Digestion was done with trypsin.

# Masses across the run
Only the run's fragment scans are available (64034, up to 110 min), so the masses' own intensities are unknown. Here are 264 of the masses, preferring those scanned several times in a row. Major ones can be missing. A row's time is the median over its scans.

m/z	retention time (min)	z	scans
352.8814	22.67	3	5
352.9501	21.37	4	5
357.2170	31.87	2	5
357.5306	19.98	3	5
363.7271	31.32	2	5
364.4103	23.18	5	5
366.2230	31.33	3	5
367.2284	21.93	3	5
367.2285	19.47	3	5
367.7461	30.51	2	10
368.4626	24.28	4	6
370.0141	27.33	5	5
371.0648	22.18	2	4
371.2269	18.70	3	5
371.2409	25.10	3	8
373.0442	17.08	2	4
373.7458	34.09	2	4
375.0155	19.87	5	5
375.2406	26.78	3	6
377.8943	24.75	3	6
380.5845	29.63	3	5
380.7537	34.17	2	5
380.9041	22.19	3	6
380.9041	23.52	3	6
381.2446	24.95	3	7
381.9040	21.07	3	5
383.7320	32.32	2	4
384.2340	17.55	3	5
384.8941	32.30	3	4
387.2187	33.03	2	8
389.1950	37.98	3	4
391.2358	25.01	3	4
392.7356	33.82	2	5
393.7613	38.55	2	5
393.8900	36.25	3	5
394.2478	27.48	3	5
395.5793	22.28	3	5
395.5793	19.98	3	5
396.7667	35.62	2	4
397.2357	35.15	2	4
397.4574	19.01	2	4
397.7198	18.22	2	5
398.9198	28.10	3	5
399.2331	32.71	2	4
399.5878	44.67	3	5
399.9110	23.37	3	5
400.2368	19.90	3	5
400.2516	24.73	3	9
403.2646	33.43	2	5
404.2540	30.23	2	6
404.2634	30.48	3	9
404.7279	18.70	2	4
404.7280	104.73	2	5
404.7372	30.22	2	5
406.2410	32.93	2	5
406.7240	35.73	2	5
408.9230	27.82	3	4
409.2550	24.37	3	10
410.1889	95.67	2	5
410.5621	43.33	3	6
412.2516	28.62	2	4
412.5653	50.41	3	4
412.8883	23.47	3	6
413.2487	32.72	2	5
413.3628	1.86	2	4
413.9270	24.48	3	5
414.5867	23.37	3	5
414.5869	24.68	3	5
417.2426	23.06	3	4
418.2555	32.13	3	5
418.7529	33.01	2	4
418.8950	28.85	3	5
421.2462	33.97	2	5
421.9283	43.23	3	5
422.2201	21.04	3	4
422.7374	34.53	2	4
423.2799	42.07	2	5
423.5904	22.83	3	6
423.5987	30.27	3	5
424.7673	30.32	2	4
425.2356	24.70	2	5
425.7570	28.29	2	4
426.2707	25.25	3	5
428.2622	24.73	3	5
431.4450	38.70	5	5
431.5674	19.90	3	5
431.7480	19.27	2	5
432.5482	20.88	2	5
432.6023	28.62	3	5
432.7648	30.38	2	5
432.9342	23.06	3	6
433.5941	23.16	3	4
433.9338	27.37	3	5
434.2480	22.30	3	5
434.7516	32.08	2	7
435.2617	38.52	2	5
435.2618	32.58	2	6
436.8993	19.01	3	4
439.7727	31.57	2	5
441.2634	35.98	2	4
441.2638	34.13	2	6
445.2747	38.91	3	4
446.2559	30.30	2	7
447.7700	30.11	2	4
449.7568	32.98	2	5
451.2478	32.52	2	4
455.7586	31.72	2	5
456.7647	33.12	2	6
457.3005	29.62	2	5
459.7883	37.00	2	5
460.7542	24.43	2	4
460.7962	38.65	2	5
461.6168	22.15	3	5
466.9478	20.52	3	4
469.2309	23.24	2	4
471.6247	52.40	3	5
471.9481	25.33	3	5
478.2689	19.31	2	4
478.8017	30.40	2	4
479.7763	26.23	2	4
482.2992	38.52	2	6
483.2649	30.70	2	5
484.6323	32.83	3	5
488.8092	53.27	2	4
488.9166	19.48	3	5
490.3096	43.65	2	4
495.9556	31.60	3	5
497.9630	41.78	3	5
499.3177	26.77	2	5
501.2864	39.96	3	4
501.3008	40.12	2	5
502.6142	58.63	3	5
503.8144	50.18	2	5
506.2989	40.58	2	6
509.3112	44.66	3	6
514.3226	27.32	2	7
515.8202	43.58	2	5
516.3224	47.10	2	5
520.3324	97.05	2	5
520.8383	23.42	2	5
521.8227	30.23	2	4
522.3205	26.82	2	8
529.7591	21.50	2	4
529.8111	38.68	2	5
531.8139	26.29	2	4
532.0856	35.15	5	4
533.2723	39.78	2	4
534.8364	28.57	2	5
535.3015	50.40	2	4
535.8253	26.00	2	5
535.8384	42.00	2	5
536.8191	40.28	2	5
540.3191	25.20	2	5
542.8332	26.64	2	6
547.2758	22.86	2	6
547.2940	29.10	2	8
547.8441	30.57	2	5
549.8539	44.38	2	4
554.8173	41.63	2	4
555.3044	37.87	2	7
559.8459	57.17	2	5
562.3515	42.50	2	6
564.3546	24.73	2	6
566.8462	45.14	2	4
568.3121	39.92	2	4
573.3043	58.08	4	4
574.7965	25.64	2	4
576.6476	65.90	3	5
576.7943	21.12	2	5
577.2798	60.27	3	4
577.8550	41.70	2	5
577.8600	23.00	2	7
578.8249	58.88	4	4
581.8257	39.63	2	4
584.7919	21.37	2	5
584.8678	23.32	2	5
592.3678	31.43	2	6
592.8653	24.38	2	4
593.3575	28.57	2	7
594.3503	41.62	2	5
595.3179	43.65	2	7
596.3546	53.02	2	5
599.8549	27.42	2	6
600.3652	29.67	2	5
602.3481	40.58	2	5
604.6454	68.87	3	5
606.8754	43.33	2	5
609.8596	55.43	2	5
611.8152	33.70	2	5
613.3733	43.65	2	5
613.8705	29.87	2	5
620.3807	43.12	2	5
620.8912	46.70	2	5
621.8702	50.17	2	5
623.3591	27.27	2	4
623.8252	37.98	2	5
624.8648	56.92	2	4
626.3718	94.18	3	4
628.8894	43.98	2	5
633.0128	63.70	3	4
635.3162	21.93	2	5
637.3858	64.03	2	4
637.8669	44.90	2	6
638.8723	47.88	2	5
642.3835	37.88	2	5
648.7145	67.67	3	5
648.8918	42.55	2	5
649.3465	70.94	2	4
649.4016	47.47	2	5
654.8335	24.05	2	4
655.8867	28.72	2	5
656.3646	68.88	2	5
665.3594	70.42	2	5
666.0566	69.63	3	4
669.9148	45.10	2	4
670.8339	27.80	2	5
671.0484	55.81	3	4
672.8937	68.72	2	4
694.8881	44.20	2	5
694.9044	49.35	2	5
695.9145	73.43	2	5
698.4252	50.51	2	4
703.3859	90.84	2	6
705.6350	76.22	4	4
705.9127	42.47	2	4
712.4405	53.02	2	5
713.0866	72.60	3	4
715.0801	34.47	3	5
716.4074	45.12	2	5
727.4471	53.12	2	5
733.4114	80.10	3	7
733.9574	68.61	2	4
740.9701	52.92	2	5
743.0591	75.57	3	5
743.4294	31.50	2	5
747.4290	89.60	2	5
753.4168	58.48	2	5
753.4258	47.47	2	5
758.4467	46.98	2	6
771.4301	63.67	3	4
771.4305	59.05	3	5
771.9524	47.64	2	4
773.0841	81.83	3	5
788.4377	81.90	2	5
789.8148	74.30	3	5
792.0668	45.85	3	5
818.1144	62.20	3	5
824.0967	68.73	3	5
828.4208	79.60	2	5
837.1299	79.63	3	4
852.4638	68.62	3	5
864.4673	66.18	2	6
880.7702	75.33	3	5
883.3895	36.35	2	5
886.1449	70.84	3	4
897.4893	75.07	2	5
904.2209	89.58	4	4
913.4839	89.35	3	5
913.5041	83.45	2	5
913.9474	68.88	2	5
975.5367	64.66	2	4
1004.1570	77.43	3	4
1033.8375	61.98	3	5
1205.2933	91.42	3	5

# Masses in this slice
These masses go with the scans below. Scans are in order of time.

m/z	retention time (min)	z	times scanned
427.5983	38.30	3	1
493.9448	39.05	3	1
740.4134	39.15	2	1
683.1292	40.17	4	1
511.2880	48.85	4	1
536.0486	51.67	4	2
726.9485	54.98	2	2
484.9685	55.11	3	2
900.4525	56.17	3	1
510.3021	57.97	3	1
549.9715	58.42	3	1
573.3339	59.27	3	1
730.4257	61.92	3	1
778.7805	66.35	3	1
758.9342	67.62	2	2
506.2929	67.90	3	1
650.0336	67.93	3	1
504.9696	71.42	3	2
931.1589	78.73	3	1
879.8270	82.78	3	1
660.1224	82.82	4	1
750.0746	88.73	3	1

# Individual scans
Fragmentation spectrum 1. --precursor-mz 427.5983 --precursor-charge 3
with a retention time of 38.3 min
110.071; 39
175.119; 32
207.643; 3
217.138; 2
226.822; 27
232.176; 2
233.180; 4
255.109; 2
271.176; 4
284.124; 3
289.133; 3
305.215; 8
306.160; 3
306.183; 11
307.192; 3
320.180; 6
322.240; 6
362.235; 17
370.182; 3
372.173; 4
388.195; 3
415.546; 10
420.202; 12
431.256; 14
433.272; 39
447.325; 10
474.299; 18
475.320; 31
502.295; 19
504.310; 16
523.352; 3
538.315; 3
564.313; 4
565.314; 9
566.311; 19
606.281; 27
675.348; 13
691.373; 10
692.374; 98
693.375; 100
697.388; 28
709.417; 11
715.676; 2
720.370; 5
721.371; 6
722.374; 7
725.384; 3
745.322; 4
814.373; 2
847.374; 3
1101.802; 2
Matched peaks: no ion series assigned
Proposed peptides: unassigned

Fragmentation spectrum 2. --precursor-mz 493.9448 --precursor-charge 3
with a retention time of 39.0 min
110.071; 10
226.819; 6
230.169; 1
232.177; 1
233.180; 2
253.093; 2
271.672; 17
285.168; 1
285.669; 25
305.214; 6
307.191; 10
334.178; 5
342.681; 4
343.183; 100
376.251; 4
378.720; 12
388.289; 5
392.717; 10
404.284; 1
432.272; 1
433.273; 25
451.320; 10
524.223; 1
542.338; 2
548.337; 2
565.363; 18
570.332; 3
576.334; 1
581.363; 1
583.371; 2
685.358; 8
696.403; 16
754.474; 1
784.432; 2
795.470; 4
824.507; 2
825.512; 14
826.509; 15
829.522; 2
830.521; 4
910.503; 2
Matched peaks: 110.071 is imm. H; 253.093 is internal HD; 285.669 is b3++; 305.214 is tag ion; 334.178 is b4-H2O++; 343.183 is b4++; 376.251 is b1; 392.717 is b5++; 433.273 is b2; 451.320 is y1; 542.338 is a3; 548.337 is y2-NH3; 565.363 is y2; 570.332 is b3; 685.358 is b4; 696.403 is y3; 784.432 is b5; 795.470 is y4; 910.503 is y5
Proposed peptides:
1. [TMTpro]-AGHDVMNK[TMTpro] 99%

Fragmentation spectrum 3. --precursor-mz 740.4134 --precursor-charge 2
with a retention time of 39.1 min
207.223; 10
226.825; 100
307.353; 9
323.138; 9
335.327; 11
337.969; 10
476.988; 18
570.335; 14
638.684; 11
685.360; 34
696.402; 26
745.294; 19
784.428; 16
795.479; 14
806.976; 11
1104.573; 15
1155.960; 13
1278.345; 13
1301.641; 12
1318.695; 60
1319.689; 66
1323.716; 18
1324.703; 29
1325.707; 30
Same neutral mass as scan 2, at another charge and at about the same time. The peaks in common include that scan's b3, b4, b5, y3 and y4.
Matched peaks: 570.335 is b3; 685.360 is b4; 696.402 is y3; 784.428 is b5; 795.479 is y4; 1104.573 is y7
Proposed peptides:
1. [TMTpro]-AGHDVMNK[TMTpro] 95%

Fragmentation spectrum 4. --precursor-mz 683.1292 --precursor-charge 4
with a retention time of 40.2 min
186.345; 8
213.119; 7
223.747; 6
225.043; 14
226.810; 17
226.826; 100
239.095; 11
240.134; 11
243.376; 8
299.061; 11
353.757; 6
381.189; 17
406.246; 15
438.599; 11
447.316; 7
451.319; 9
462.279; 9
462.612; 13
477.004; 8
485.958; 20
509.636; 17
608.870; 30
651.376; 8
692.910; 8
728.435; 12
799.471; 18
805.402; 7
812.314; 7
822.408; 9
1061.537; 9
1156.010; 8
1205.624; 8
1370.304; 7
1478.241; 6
Matched peaks: 240.134 is internal AAP; 381.189 is y4; 406.246 is b6+++; 438.599 is b7+++; 462.279 is b8+++; 462.612 is b8+++ M+1; 485.958 is b9+++; 509.636 is b10+++; 608.870 is b6++; 692.910 is b8++; 728.435 is b9++; 799.471 is b11++; 822.408 is y9; 1061.537 is y12
Proposed peptides:
1. [TMTpro]-HAK[TMTpro]EAAPAAAAAPAAPATTAPAGH 90%

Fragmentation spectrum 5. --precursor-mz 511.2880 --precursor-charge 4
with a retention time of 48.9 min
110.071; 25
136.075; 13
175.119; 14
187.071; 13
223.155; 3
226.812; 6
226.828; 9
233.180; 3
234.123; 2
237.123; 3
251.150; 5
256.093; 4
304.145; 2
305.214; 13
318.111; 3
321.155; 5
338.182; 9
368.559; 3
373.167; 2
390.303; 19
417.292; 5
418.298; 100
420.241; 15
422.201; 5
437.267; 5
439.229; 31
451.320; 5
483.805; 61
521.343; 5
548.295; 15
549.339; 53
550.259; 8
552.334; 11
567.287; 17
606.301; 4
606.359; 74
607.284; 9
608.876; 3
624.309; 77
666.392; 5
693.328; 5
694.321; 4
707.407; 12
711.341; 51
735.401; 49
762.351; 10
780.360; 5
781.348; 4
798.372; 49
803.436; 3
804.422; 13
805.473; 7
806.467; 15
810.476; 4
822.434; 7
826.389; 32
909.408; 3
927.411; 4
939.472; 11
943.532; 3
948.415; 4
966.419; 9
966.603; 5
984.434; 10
Matched peaks: 110.071 is imm. H; 136.075 is imm. Y; 175.119 is y1; 305.214 is tag ion; 368.559 is y6+++; 420.241 is b1; 483.805 is y5++; 548.295 is b2; 552.334 is y6++; 608.876 is y7++; 666.392 is y8++; 803.436 is y10-NH3++; 826.389 is b4; 939.472 is b5; 966.603 is y5
Proposed peptides:
1. [TMTpro]-DQYDLHPVYK[TMTpro]R 90%
2. [TMTpro]-DQYDLHPVK[TMTpro]YR 5%
Probable co-eluting peptide: [TMTpro]-LMGESSGQTYR (3+, m/z 511.59): 338.182 is y2; 439.229 is y3; 549.339 is b2; 567.287 is y4; 606.359 is b3; 624.309 is y5; 711.341 is y6; 735.401 is b4; 798.372 is y7; 822.434 is b5; 927.411 is y8; 984.434 is y9

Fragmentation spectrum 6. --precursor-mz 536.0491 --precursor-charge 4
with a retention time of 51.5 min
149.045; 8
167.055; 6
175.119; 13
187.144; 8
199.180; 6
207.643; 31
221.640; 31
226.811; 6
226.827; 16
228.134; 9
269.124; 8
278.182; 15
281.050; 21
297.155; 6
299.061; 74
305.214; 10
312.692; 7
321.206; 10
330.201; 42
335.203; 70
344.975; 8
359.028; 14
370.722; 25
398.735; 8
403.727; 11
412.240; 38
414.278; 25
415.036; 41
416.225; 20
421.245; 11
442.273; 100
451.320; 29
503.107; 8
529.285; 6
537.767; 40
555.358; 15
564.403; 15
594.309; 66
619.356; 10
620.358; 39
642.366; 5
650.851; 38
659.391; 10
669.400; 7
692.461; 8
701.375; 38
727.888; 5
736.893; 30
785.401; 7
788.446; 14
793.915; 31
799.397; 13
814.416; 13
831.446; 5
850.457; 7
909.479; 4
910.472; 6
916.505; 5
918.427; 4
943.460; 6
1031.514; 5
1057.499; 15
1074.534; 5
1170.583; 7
Matched peaks: 175.119 is y1; 221.640 is b1++; 228.134 is internal LN; 278.182 is b2++; 305.214 is tag ion; 330.201 is y5++; 335.203 is b3++; 370.722 is b4++; 412.240 is b5-H2O++; 414.278 is a1; 416.225 is y7++; 421.245 is b5++; 442.273 is b1; 529.285 is y4-NH3; 537.767 is y9++; 555.358 is b2; 594.309 is y10++; 642.366 is y5-NH3; 650.851 is y11++; 659.391 is y5; 669.400 is b3; 701.375 is y12++; 727.888 is y13-H2O++; 736.893 is y13++; 785.401 is y14-NH3++; 793.915 is y14++; 814.416 is y7-NH3; 831.446 is y7; 850.457 is y15++; 943.460 is y8-NH3; 1057.499 is y9-NH3; 1074.534 is y9; 1170.583 is y10-NH3
Proposed peptides:
1. [TMTpro]-HLNATIINEGDINTRR 99%
Probable co-eluting peptide: [TMTpro]-VSEPAQQLK[TMTpro] (3+, m/z 536.66): 451.320 is y1; 564.403 is y2; 620.358 is b3; 692.461 is y3; 788.446 is b5; 916.505 is b6

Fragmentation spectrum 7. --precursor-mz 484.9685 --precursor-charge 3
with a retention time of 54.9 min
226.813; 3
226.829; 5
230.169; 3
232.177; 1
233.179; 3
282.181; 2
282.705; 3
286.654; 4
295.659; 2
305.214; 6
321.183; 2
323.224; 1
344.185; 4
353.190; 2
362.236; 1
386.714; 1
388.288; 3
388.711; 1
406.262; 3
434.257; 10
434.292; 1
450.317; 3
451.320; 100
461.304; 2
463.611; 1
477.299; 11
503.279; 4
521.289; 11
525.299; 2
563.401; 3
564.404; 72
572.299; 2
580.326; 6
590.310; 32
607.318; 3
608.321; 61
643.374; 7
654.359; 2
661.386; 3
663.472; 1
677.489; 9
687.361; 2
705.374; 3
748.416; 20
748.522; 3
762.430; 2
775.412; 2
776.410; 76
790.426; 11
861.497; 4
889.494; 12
Matched peaks: 282.181 is internal PAI; 282.705 is y2++; 305.214 is tag ion; 406.262 is a1; 434.257 is b1; 434.292 is y1-NH3; 451.320 is y1; 503.279 is b2-H2O; 521.289 is b2; 564.404 is y2; 580.326 is a3; 590.310 is b3-H2O; 608.321 is b3; 677.489 is y3; 687.361 is b4-H2O; 705.374 is b4; 748.416 is a5; 748.522 is y4; 776.410 is b5; 861.497 is a6; 889.494 is b6
Proposed peptides:
1. [TMTpro]-ESSPAIIK[TMTpro] 99%

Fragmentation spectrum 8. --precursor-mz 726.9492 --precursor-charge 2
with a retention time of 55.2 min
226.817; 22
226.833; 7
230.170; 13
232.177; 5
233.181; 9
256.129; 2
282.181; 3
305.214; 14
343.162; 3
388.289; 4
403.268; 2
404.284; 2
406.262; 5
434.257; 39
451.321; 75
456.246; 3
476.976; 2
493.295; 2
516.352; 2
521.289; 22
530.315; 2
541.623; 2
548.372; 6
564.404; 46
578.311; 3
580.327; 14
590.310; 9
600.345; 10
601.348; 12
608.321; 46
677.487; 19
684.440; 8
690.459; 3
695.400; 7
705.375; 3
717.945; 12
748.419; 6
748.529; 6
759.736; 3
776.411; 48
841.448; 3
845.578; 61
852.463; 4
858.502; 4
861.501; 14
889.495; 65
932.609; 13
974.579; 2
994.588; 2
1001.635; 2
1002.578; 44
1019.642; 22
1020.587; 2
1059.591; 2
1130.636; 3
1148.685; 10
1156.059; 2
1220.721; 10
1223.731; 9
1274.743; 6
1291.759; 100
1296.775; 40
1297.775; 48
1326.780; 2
Same neutral mass as scan 7, in a different charge state and at about the same time. The peaks in common include that scan's b3, b4, b5, b6, y1, y2, y3 and y4.
Matched peaks: 256.129 is internal SPA; 282.181 is internal PAI; 305.214 is tag ion; 343.162 is internal SSPA; 406.262 is a1; 434.257 is b1; 451.321 is y1; 493.295 is a2; 521.289 is b2; 564.404 is y2; 580.327 is a3; 590.310 is b3-H2O; 608.321 is b3; 677.487 is y3; 705.375 is b4; 717.945 is parent-H2O++; 748.419 is a5; 748.529 is y4; 776.411 is b5; 845.578 is y5; 861.501 is a6; 889.495 is b6; 932.609 is y6; 974.579 is a7; 1001.635 is y7-H2O; 1002.578 is b7; 1019.642 is y7
Proposed peptides:
1. [TMTpro]-ESSPAIIK[TMTpro] 99%

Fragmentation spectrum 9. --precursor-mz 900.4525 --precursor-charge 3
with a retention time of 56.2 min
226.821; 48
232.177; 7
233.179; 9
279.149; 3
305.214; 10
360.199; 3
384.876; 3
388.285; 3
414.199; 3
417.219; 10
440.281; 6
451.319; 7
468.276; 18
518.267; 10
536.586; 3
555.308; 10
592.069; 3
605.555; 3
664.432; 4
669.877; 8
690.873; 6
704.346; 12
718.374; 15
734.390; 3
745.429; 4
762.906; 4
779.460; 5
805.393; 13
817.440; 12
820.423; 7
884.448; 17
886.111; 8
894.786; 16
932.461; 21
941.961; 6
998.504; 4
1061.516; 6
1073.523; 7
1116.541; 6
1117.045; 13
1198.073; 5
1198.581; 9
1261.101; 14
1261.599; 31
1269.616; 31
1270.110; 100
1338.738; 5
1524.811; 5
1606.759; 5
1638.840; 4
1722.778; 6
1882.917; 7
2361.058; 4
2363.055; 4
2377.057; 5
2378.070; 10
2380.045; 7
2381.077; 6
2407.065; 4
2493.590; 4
Matched peaks: 305.214 is tag ion; 360.199 is y3; 417.219 is y4; 440.281 is a1; 468.276 is b1; 518.267 is y5; 555.308 is b2; 669.877 is y9++; 704.346 is y6; 718.374 is b3; 734.390 is y10++; 762.906 is y11++; 805.393 is y7; 817.440 is b4; 884.448 is y13++; 894.786 is parent-NH3+++; 932.461 is b5; 941.961 is y14++; 998.504 is b12++; 1061.516 is b6; 1116.541 is y17++; 1117.045 is y17++ M+1; 1338.738 is y9; 1524.811 is y11; 1638.840 is y12; 1882.917 is y14
Proposed peptides:
1. [TMTpro]-YSYVDENGETK[TMTpro]TWTGQGR 99%

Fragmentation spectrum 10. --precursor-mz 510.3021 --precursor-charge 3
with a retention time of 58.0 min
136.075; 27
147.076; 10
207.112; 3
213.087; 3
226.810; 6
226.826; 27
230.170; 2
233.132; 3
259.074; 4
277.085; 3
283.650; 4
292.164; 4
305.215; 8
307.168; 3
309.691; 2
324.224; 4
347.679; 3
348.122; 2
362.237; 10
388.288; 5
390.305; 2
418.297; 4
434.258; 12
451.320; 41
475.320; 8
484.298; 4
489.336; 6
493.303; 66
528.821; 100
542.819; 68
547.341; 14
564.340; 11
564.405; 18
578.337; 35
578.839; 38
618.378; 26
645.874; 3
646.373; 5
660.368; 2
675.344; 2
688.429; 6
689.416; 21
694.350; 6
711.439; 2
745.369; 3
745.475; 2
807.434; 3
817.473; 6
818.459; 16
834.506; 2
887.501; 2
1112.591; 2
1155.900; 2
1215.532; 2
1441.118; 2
Matched peaks: 305.215 is tag ion; 348.122 is internal AEM[Oxidation]; 434.258 is b1; 451.320 is y1; 547.341 is b2; 564.405 is y2; 618.378 is b3; 689.416 is b4; 711.439 is y3; 818.459 is b5
Proposed peptides:
1. [TMTpro]-EIAAEM[Oxidation]LK[TMTpro] 99%

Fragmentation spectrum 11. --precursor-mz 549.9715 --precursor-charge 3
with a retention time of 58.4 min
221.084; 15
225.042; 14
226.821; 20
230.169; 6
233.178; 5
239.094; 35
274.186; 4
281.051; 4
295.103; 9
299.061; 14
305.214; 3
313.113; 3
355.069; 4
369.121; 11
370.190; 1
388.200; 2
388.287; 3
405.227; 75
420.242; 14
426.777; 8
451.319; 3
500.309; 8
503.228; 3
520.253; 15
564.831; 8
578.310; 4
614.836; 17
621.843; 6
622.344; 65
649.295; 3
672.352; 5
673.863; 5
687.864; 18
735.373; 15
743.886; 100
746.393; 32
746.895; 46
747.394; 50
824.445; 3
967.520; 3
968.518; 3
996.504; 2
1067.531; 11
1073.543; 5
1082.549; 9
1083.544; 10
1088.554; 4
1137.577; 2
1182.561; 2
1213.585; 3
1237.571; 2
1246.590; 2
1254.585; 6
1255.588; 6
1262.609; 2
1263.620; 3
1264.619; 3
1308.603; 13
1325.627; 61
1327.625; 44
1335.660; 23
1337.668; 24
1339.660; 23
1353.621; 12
Matched peaks: 274.186 is y2; 305.214 is tag ion; 388.200 is y3-NH3; 405.227 is y3; 420.242 is b1; 426.777 is b2++; 500.309 is b3++; 503.228 is y4-NH3; 520.253 is y4; 564.831 is b4++; 614.836 is y7++; 622.344 is b5++; 649.295 is y5; 687.864 is b6++; 824.445 is internal K[TMTpro]FED
Proposed peptides:
1. [TMTpro]-DK[TMTpro]FEDMVR 99%

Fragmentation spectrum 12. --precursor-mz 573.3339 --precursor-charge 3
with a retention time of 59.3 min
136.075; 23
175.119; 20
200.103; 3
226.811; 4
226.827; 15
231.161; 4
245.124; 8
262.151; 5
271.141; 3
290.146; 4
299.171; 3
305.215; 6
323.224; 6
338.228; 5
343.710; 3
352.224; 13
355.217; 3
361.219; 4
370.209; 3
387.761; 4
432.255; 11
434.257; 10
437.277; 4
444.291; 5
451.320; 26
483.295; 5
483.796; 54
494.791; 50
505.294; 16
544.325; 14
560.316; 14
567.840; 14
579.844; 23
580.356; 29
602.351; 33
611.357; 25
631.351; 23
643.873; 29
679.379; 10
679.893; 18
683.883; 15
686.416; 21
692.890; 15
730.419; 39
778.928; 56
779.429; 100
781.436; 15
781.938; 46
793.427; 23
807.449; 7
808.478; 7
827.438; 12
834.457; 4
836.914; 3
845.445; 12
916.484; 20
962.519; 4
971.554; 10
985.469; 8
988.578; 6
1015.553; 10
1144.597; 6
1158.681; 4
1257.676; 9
Matched peaks: 175.119 is y1; 231.161 is b1++; 245.124 is y2-NH3; 262.151 is y2; 271.141 is internal AQA; 299.171 is internal VAQ; 305.215 is tag ion; 343.710 is b3-NH3++; 352.224 is b3++; 361.219 is y3; 370.209 is internal VAQA; 432.255 is y4; 437.277 is b5++; 494.791 is b6++; 544.325 is b7++; 560.316 is y5; 579.844 is b8++; 631.351 is y6; 643.873 is b9++; 686.416 is b3-NH3; 730.419 is y7; 827.438 is y8-H2O; 845.445 is y8; 916.484 is y9; 971.554 is b6-NH3; 988.578 is b6; 1015.553 is y10; 1144.597 is y11; 1158.681 is b8; 1257.676 is y12
Proposed peptides:
1. [TMTpro]-RIEVADVAQAVSR 99%

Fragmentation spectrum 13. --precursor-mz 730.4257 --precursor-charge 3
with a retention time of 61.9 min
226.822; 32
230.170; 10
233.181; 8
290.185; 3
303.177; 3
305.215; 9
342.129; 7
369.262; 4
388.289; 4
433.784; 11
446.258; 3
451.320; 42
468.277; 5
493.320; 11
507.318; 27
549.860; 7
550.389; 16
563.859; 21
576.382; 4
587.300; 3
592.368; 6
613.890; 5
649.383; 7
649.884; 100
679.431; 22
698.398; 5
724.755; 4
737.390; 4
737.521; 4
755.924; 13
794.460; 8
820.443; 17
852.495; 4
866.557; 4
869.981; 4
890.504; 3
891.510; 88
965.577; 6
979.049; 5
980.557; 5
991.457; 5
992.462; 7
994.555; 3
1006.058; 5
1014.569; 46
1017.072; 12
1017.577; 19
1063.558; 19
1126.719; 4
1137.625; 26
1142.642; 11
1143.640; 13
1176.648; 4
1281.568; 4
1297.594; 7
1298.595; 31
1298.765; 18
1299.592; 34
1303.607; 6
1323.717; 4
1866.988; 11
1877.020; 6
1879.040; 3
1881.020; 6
Matched peaks: 305.215 is tag ion; 342.129 is internal PDE; 369.262 is b1++; 433.784 is b2++; 446.258 is y5++; 451.320 is y1; 507.318 is b3++; 550.389 is y2; 563.859 is b4++; 592.368 is b5++; 649.884 is b6++; 679.431 is y3; 724.755 is parent-NH3+++; 737.521 is b1; 755.924 is b8++; 794.460 is y4; 820.443 is b9++; 866.557 is b2; 869.981 is b10++; 891.510 is y5; 1063.558 is y7; 1126.719 is b4; 1176.648 is y8; 1298.765 is b6; 1323.717 is y9
Proposed peptides:
1. [TMTpro]-K[TMTpro]EFIGDPDEVK[TMTpro] 99%

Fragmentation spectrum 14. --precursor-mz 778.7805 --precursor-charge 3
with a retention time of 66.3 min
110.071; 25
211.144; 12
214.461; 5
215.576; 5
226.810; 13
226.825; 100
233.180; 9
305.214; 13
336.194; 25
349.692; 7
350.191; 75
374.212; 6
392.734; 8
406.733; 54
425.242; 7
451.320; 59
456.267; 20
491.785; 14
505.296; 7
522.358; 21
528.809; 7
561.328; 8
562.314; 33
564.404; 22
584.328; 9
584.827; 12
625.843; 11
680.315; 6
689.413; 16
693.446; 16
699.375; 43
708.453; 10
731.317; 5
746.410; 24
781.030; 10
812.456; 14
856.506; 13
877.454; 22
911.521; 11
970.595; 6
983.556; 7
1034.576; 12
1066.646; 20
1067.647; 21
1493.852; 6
Matched peaks: 110.071 is imm. H; 211.144 is internal PL; 305.214 is tag ion; 350.191 is b4++; 406.733 is b5++; 451.320 is y1; 456.267 is b6++; 491.785 is b7++; 505.296 is b2; 562.314 is b3; 564.404 is y2; 584.328 is b9++; 584.827 is b9++ M+1; 625.843 is b10-H2O++; 693.446 is y3; 699.375 is b4; 812.456 is b5; 856.506 is y4; 877.454 is b14-NH3++; 911.521 is b6; 1066.646 is y6; 1067.647 is y6 M+1
Proposed peptides:
1. [TMTpro]-AQ[Deamidated]GHIVAGQTPLYEIK[TMTpro] 98%

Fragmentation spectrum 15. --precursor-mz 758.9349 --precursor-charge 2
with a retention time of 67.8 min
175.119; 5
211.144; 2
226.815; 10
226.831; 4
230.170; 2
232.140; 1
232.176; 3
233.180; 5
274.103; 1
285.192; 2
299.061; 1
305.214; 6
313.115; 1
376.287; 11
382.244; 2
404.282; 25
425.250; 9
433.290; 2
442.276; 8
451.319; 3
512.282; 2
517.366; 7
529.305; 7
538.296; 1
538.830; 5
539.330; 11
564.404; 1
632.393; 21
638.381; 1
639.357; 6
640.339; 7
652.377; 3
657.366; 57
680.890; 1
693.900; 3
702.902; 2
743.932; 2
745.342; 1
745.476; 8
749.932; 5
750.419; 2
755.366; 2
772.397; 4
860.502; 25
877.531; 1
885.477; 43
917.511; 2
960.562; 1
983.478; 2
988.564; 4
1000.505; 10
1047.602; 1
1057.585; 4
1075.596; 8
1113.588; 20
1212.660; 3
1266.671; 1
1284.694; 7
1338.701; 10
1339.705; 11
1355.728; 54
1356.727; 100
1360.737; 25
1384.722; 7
Matched peaks: 175.119 is y1; 211.144 is internal PI; 232.140 is y2; 305.214 is tag ion; 376.287 is a1; 404.282 is b1; 425.250 is y4-NH3; 442.276 is y4; 512.282 is y5-NH3; 517.366 is b2; 529.305 is y5; 632.393 is b3; 639.357 is y6-H2O; 640.339 is y6-NH3; 657.366 is y6; 745.476 is b4; 749.932 is parent-H2O++; 750.419 is parent-NH3++; 755.366 is y7-NH3; 772.397 is y7; 860.502 is b5; 885.477 is y8; 960.562 is a6; 983.478 is y9-NH3; 988.564 is b6; 1000.505 is y9; 1047.602 is a7; 1057.585 is b7-H2O; 1075.596 is b7; 1113.588 is y10
Proposed peptides:
1. [TMTpro]-VIDIDQSPIGR 99%

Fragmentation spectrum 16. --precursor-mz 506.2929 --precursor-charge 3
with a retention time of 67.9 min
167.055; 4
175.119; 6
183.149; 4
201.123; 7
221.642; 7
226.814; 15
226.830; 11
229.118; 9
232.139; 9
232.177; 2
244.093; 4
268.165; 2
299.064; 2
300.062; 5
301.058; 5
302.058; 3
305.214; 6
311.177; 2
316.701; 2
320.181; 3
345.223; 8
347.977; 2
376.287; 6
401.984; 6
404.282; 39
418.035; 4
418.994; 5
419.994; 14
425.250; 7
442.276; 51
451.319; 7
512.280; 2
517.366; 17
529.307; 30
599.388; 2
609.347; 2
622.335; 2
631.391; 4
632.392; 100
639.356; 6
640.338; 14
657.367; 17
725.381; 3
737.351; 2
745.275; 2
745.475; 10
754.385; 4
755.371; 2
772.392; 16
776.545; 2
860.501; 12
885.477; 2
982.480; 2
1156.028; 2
Same neutral mass as scan 15, at another charge and at about the same time. Shared peaks include scan 15's b5, y1, y2, y4, y5, y6, y7 and y8.
Matched peaks: 175.119 is y1; 201.123 is internal ID-CO; 221.642 is y4++; 229.118 is internal ID; 232.139 is y2; 244.093 is internal DQ; 268.165 is internal PIG; 305.214 is tag ion; 320.181 is y6-H2O++; 345.223 is y3; 376.287 is a1; 404.282 is b1; 425.250 is y4-NH3; 442.276 is y4; 512.280 is y5-NH3; 517.366 is b2; 529.307 is y5; 632.392 is b3; 639.356 is y6-H2O; 640.338 is y6-NH3; 657.367 is y6; 745.475 is b4; 754.385 is y7-H2O; 755.371 is y7-NH3; 772.392 is y7; 860.501 is b5; 885.477 is y8
Proposed peptides:
1. [TMTpro]-VIDIDQSPIGR 99%

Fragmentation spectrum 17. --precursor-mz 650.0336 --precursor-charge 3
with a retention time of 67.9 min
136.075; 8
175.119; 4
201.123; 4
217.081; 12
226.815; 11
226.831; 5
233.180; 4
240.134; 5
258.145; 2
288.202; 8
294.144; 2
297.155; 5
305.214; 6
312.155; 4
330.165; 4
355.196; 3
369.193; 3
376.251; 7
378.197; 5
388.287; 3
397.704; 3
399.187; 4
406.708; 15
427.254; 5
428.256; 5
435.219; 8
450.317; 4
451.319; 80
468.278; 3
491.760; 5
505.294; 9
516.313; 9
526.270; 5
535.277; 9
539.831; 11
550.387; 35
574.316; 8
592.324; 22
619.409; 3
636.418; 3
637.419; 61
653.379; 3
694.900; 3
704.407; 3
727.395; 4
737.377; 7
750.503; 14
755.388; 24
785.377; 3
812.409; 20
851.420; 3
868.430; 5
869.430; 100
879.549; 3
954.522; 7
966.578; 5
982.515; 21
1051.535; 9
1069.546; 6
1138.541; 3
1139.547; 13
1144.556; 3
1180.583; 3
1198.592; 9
Matched peaks: 136.075 is imm. Y; 201.123 is internal IS; 217.081 is internal ES; 240.134 is internal GIS-H2O; 258.145 is internal GIS; 305.214 is tag ion; 312.155 is internal ISE-H2O; 330.165 is internal ISE; 376.251 is b1; 451.319 is y1; 505.294 is b2; 550.387 is y2; 574.316 is b3-H2O; 592.324 is b3; 619.409 is y3-H2O; 637.419 is y3; 727.395 is a4; 737.377 is b4-H2O; 750.503 is y4; 755.388 is b4; 812.409 is b5; 851.420 is b6-H2O; 869.430 is b6; 879.549 is y5; 954.522 is a7; 966.578 is y6; 982.515 is b7; 1051.535 is b8-H2O; 1069.546 is b8; 1180.583 is b9-H2O; 1198.592 is b9
Proposed peptides:
1. [TMTpro]-AESYGGISELSVK[TMTpro] 99%

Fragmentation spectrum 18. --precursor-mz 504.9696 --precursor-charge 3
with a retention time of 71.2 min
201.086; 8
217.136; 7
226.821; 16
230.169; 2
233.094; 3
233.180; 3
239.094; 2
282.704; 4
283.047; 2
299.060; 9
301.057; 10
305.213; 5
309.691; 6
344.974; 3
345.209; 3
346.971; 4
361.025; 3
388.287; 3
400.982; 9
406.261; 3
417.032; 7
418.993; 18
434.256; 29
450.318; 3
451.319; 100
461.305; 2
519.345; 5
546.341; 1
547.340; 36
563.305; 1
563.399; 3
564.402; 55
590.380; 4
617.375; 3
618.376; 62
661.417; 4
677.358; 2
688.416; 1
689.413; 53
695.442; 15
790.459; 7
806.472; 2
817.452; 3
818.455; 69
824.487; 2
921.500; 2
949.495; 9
Relative to scan 10, this peptide measures about 16.00 Da lighter. Shared peaks include that scan's b1, b2, b3, b4, b5, y1 and y2. Shifted by that mass: scan 10's y3 to 695.442.
Matched peaks: 201.086 is internal AE; 282.704 is y2++; 305.213 is tag ion; 406.261 is a1; 434.256 is b1; 451.319 is y1; 519.345 is a2; 547.340 is b2; 564.402 is y2; 590.380 is a3; 618.376 is b3; 661.417 is a4; 689.413 is b4; 695.442 is y3; 790.459 is a5; 806.472 is y4-H2O; 818.455 is b5; 824.487 is y4; 921.500 is a6; 949.495 is b6
Proposed peptides:
1. [TMTpro]-EIAAEMLK[TMTpro] 99%

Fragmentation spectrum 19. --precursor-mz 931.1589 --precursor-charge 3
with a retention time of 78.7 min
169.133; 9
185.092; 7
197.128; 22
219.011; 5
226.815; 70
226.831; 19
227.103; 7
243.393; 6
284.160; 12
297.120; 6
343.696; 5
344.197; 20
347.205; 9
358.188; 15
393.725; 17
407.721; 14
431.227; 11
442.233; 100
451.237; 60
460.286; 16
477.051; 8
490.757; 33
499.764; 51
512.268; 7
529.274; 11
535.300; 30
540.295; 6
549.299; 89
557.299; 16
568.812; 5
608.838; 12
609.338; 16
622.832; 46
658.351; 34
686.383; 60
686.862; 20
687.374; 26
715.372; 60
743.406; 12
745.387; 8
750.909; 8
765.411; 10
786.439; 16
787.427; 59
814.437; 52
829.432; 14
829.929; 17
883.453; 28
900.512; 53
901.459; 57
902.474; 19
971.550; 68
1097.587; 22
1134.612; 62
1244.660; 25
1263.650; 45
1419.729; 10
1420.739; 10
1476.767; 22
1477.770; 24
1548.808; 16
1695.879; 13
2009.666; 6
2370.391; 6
Matched peaks: 169.133 is internal PV-CO; 185.092 is internal SP; 197.128 is internal PV; 227.103 is internal PE; 284.160 is internal VSP; 343.696 is y6++; 344.197 is internal PVF; 347.205 is y3; 358.188 is b4++; 407.721 is b5++; 431.227 is internal SPVF; 442.233 is b6-H2O++; 451.237 is b6++; 460.286 is y4; 490.757 is b7-H2O++; 499.764 is b7++; 512.268 is internal PEIAT; 529.274 is internal PVFAGG; 540.295 is b8-H2O++; 549.299 is b8++; 557.299 is b2; 622.832 is b9++; 658.351 is b3; 686.383 is y6; 686.862 is b11++; 687.374 is a4; 715.372 is b4; 786.439 is a5; 787.427 is y7; 814.437 is b5; 829.432 is b14++; 829.929 is b14++ M+1; 883.453 is b6-H2O; 900.512 is y8; 901.459 is b6; 971.550 is y9; 1097.587 is b8; 1134.612 is y10; 1244.660 is b9; 1263.650 is y11; 1476.767 is y14; 1477.770 is y14 M+1
Proposed peptides:
1. [TMTpro]-HDTGVSPVFAGGVEYAITPEIATR 99%

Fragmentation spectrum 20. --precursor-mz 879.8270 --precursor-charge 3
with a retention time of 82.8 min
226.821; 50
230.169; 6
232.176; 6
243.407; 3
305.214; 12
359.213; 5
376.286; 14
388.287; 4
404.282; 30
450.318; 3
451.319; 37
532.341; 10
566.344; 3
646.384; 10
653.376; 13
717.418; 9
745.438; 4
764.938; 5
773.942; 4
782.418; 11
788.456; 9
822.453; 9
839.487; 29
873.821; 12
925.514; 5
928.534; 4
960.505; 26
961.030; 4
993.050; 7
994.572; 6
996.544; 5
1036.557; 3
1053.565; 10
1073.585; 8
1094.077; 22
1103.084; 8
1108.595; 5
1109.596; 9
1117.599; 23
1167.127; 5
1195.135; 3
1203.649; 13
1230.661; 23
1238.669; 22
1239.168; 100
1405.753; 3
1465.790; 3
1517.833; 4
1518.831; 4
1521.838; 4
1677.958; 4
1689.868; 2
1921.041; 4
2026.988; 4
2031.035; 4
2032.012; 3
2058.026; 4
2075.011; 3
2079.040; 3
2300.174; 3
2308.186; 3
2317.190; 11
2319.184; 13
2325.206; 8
Matched peaks: 305.214 is tag ion; 376.286 is a1; 404.282 is b1; 451.319 is y1; 532.341 is b2; 566.344 is y2; 646.384 is b3; 653.376 is y3; 717.418 is b4; 764.938 is b12++; 773.942 is y11-H2O++; 782.418 is y4; 788.456 is b5; 822.453 is b13++; 839.487 is y12++; 873.821 is parent-H2O+++; 925.514 is y14++; 928.534 is b15++; 960.505 is b7; 961.030 is y15++; 993.050 is b16++; 994.572 is y6; 996.544 is y16++; 1036.557 is b17++; 1053.565 is y17++; 1073.585 is b8; 1094.077 is b18++; 1108.595 is y18-H2O++; 1109.596 is y7; 1117.599 is y18++; 1677.958 is y12; 1921.041 is y15
Proposed peptides:
1. [TMTpro]-VQNAAGDIVSLRDVIESDK[TMTpro] 99%

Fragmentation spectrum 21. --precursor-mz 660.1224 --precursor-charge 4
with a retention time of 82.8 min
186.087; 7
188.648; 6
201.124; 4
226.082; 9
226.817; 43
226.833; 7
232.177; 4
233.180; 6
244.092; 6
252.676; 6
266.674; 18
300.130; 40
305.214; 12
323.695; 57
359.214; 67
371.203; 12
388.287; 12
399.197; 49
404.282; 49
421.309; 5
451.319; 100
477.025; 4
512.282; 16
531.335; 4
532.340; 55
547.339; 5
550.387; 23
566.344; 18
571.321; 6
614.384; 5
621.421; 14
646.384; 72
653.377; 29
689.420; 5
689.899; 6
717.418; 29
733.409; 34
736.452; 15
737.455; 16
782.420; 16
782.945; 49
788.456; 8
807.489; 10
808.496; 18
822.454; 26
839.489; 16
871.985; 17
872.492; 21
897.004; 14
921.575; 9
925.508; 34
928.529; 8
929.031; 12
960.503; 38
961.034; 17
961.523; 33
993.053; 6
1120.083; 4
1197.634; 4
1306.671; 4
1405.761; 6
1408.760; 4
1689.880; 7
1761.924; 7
Same neutral mass as scan 20, at another charge and at about the same time. Recurring here: scan 20's b16++, y1, y2, y3, y4, y12++, y14++ and y15++.
Matched peaks: 186.087 is internal NA; 201.124 is internal SL; 244.092 is internal AGD; 305.214 is tag ion; 371.203 is internal RDV; 404.282 is b1; 451.319 is y1; 532.340 is b2; 566.344 is y2; 646.384 is b3; 653.377 is y3; 689.420 is a4; 689.899 is y9++; 717.418 is b4; 733.409 is y10++; 782.420 is y4; 782.945 is y11++; 788.456 is b5; 822.454 is b13++; 839.489 is y12++; 871.985 is b14++; 872.492 is b14++ M+1; 897.004 is y13++; 925.508 is y14++; 928.529 is b15++; 929.031 is b15++ M+1; 960.503 is b7; 961.034 is y15++; 993.053 is b16++
Proposed peptides:
1. [TMTpro]-VQNAAGDIVSLRDVIESDK[TMTpro] 99%

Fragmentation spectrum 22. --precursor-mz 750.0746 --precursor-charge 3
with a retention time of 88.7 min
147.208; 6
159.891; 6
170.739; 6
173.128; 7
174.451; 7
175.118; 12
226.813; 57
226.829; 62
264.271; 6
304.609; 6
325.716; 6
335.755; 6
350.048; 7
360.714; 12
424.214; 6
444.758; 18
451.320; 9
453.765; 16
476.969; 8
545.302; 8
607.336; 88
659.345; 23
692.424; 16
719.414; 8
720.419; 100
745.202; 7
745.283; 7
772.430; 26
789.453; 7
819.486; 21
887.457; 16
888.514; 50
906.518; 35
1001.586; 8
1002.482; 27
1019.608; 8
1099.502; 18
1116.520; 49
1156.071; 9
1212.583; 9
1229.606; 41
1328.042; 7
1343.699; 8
Matched peaks: 175.118 is y1; 545.302 is y4; 607.336 is b4; 659.345 is y5; 692.424 is a5; 720.419 is b5; 772.430 is y6; 819.486 is b6; 887.457 is y7; 888.514 is b7-H2O; 906.518 is b7; 1001.586 is b8-H2O; 1002.482 is y8; 1019.608 is b8; 1099.502 is y9-NH3; 1116.520 is y9; 1212.583 is y10-NH3; 1229.606 is y10
Proposed peptides:
1. [TMTpro]-STGGLVSILNDDINQLER 99%

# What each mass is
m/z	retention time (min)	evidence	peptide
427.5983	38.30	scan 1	unknown
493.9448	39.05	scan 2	[TMTpro]-AGHDVMNK[TMTpro]
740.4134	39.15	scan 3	[TMTpro]-AGHDVMNK[TMTpro]
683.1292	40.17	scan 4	[TMTpro]-HAK[TMTpro]EAAPAAAAAPAAPATTAPAGH
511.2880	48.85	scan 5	[TMTpro]-DQYDLHPVYK[TMTpro]R
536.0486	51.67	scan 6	[TMTpro]-HLNATIINEGDINTRR
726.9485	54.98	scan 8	[TMTpro]-ESSPAIIK[TMTpro]
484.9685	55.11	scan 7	[TMTpro]-ESSPAIIK[TMTpro]
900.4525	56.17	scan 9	[TMTpro]-YSYVDENGETK[TMTpro]TWTGQGR
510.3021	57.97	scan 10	[TMTpro]-EIAAEM[Oxidation]LK[TMTpro]
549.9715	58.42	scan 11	[TMTpro]-DK[TMTpro]FEDMVR
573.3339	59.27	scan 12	[TMTpro]-RIEVADVAQAVSR
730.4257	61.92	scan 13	[TMTpro]-K[TMTpro]EFIGDPDEVK[TMTpro]
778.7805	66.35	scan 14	[TMTpro]-AQ[Deamidated]GHIVAGQTPLYEIK[TMTpro]
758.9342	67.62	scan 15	[TMTpro]-VIDIDQSPIGR
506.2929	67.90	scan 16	[TMTpro]-VIDIDQSPIGR
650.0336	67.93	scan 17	[TMTpro]-AESYGGISELSVK[TMTpro]
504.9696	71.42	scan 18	[TMTpro]-EIAAEMLK[TMTpro]
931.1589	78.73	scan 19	[TMTpro]-HDTGVSPVFAGGVEYAITPEIATR
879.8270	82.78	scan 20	[TMTpro]-VQNAAGDIVSLRDVIESDK[TMTpro]
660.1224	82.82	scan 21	[TMTpro]-VQNAAGDIVSLRDVIESDK[TMTpro]
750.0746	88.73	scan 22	[TMTpro]-STGGLVSILNDDINQLER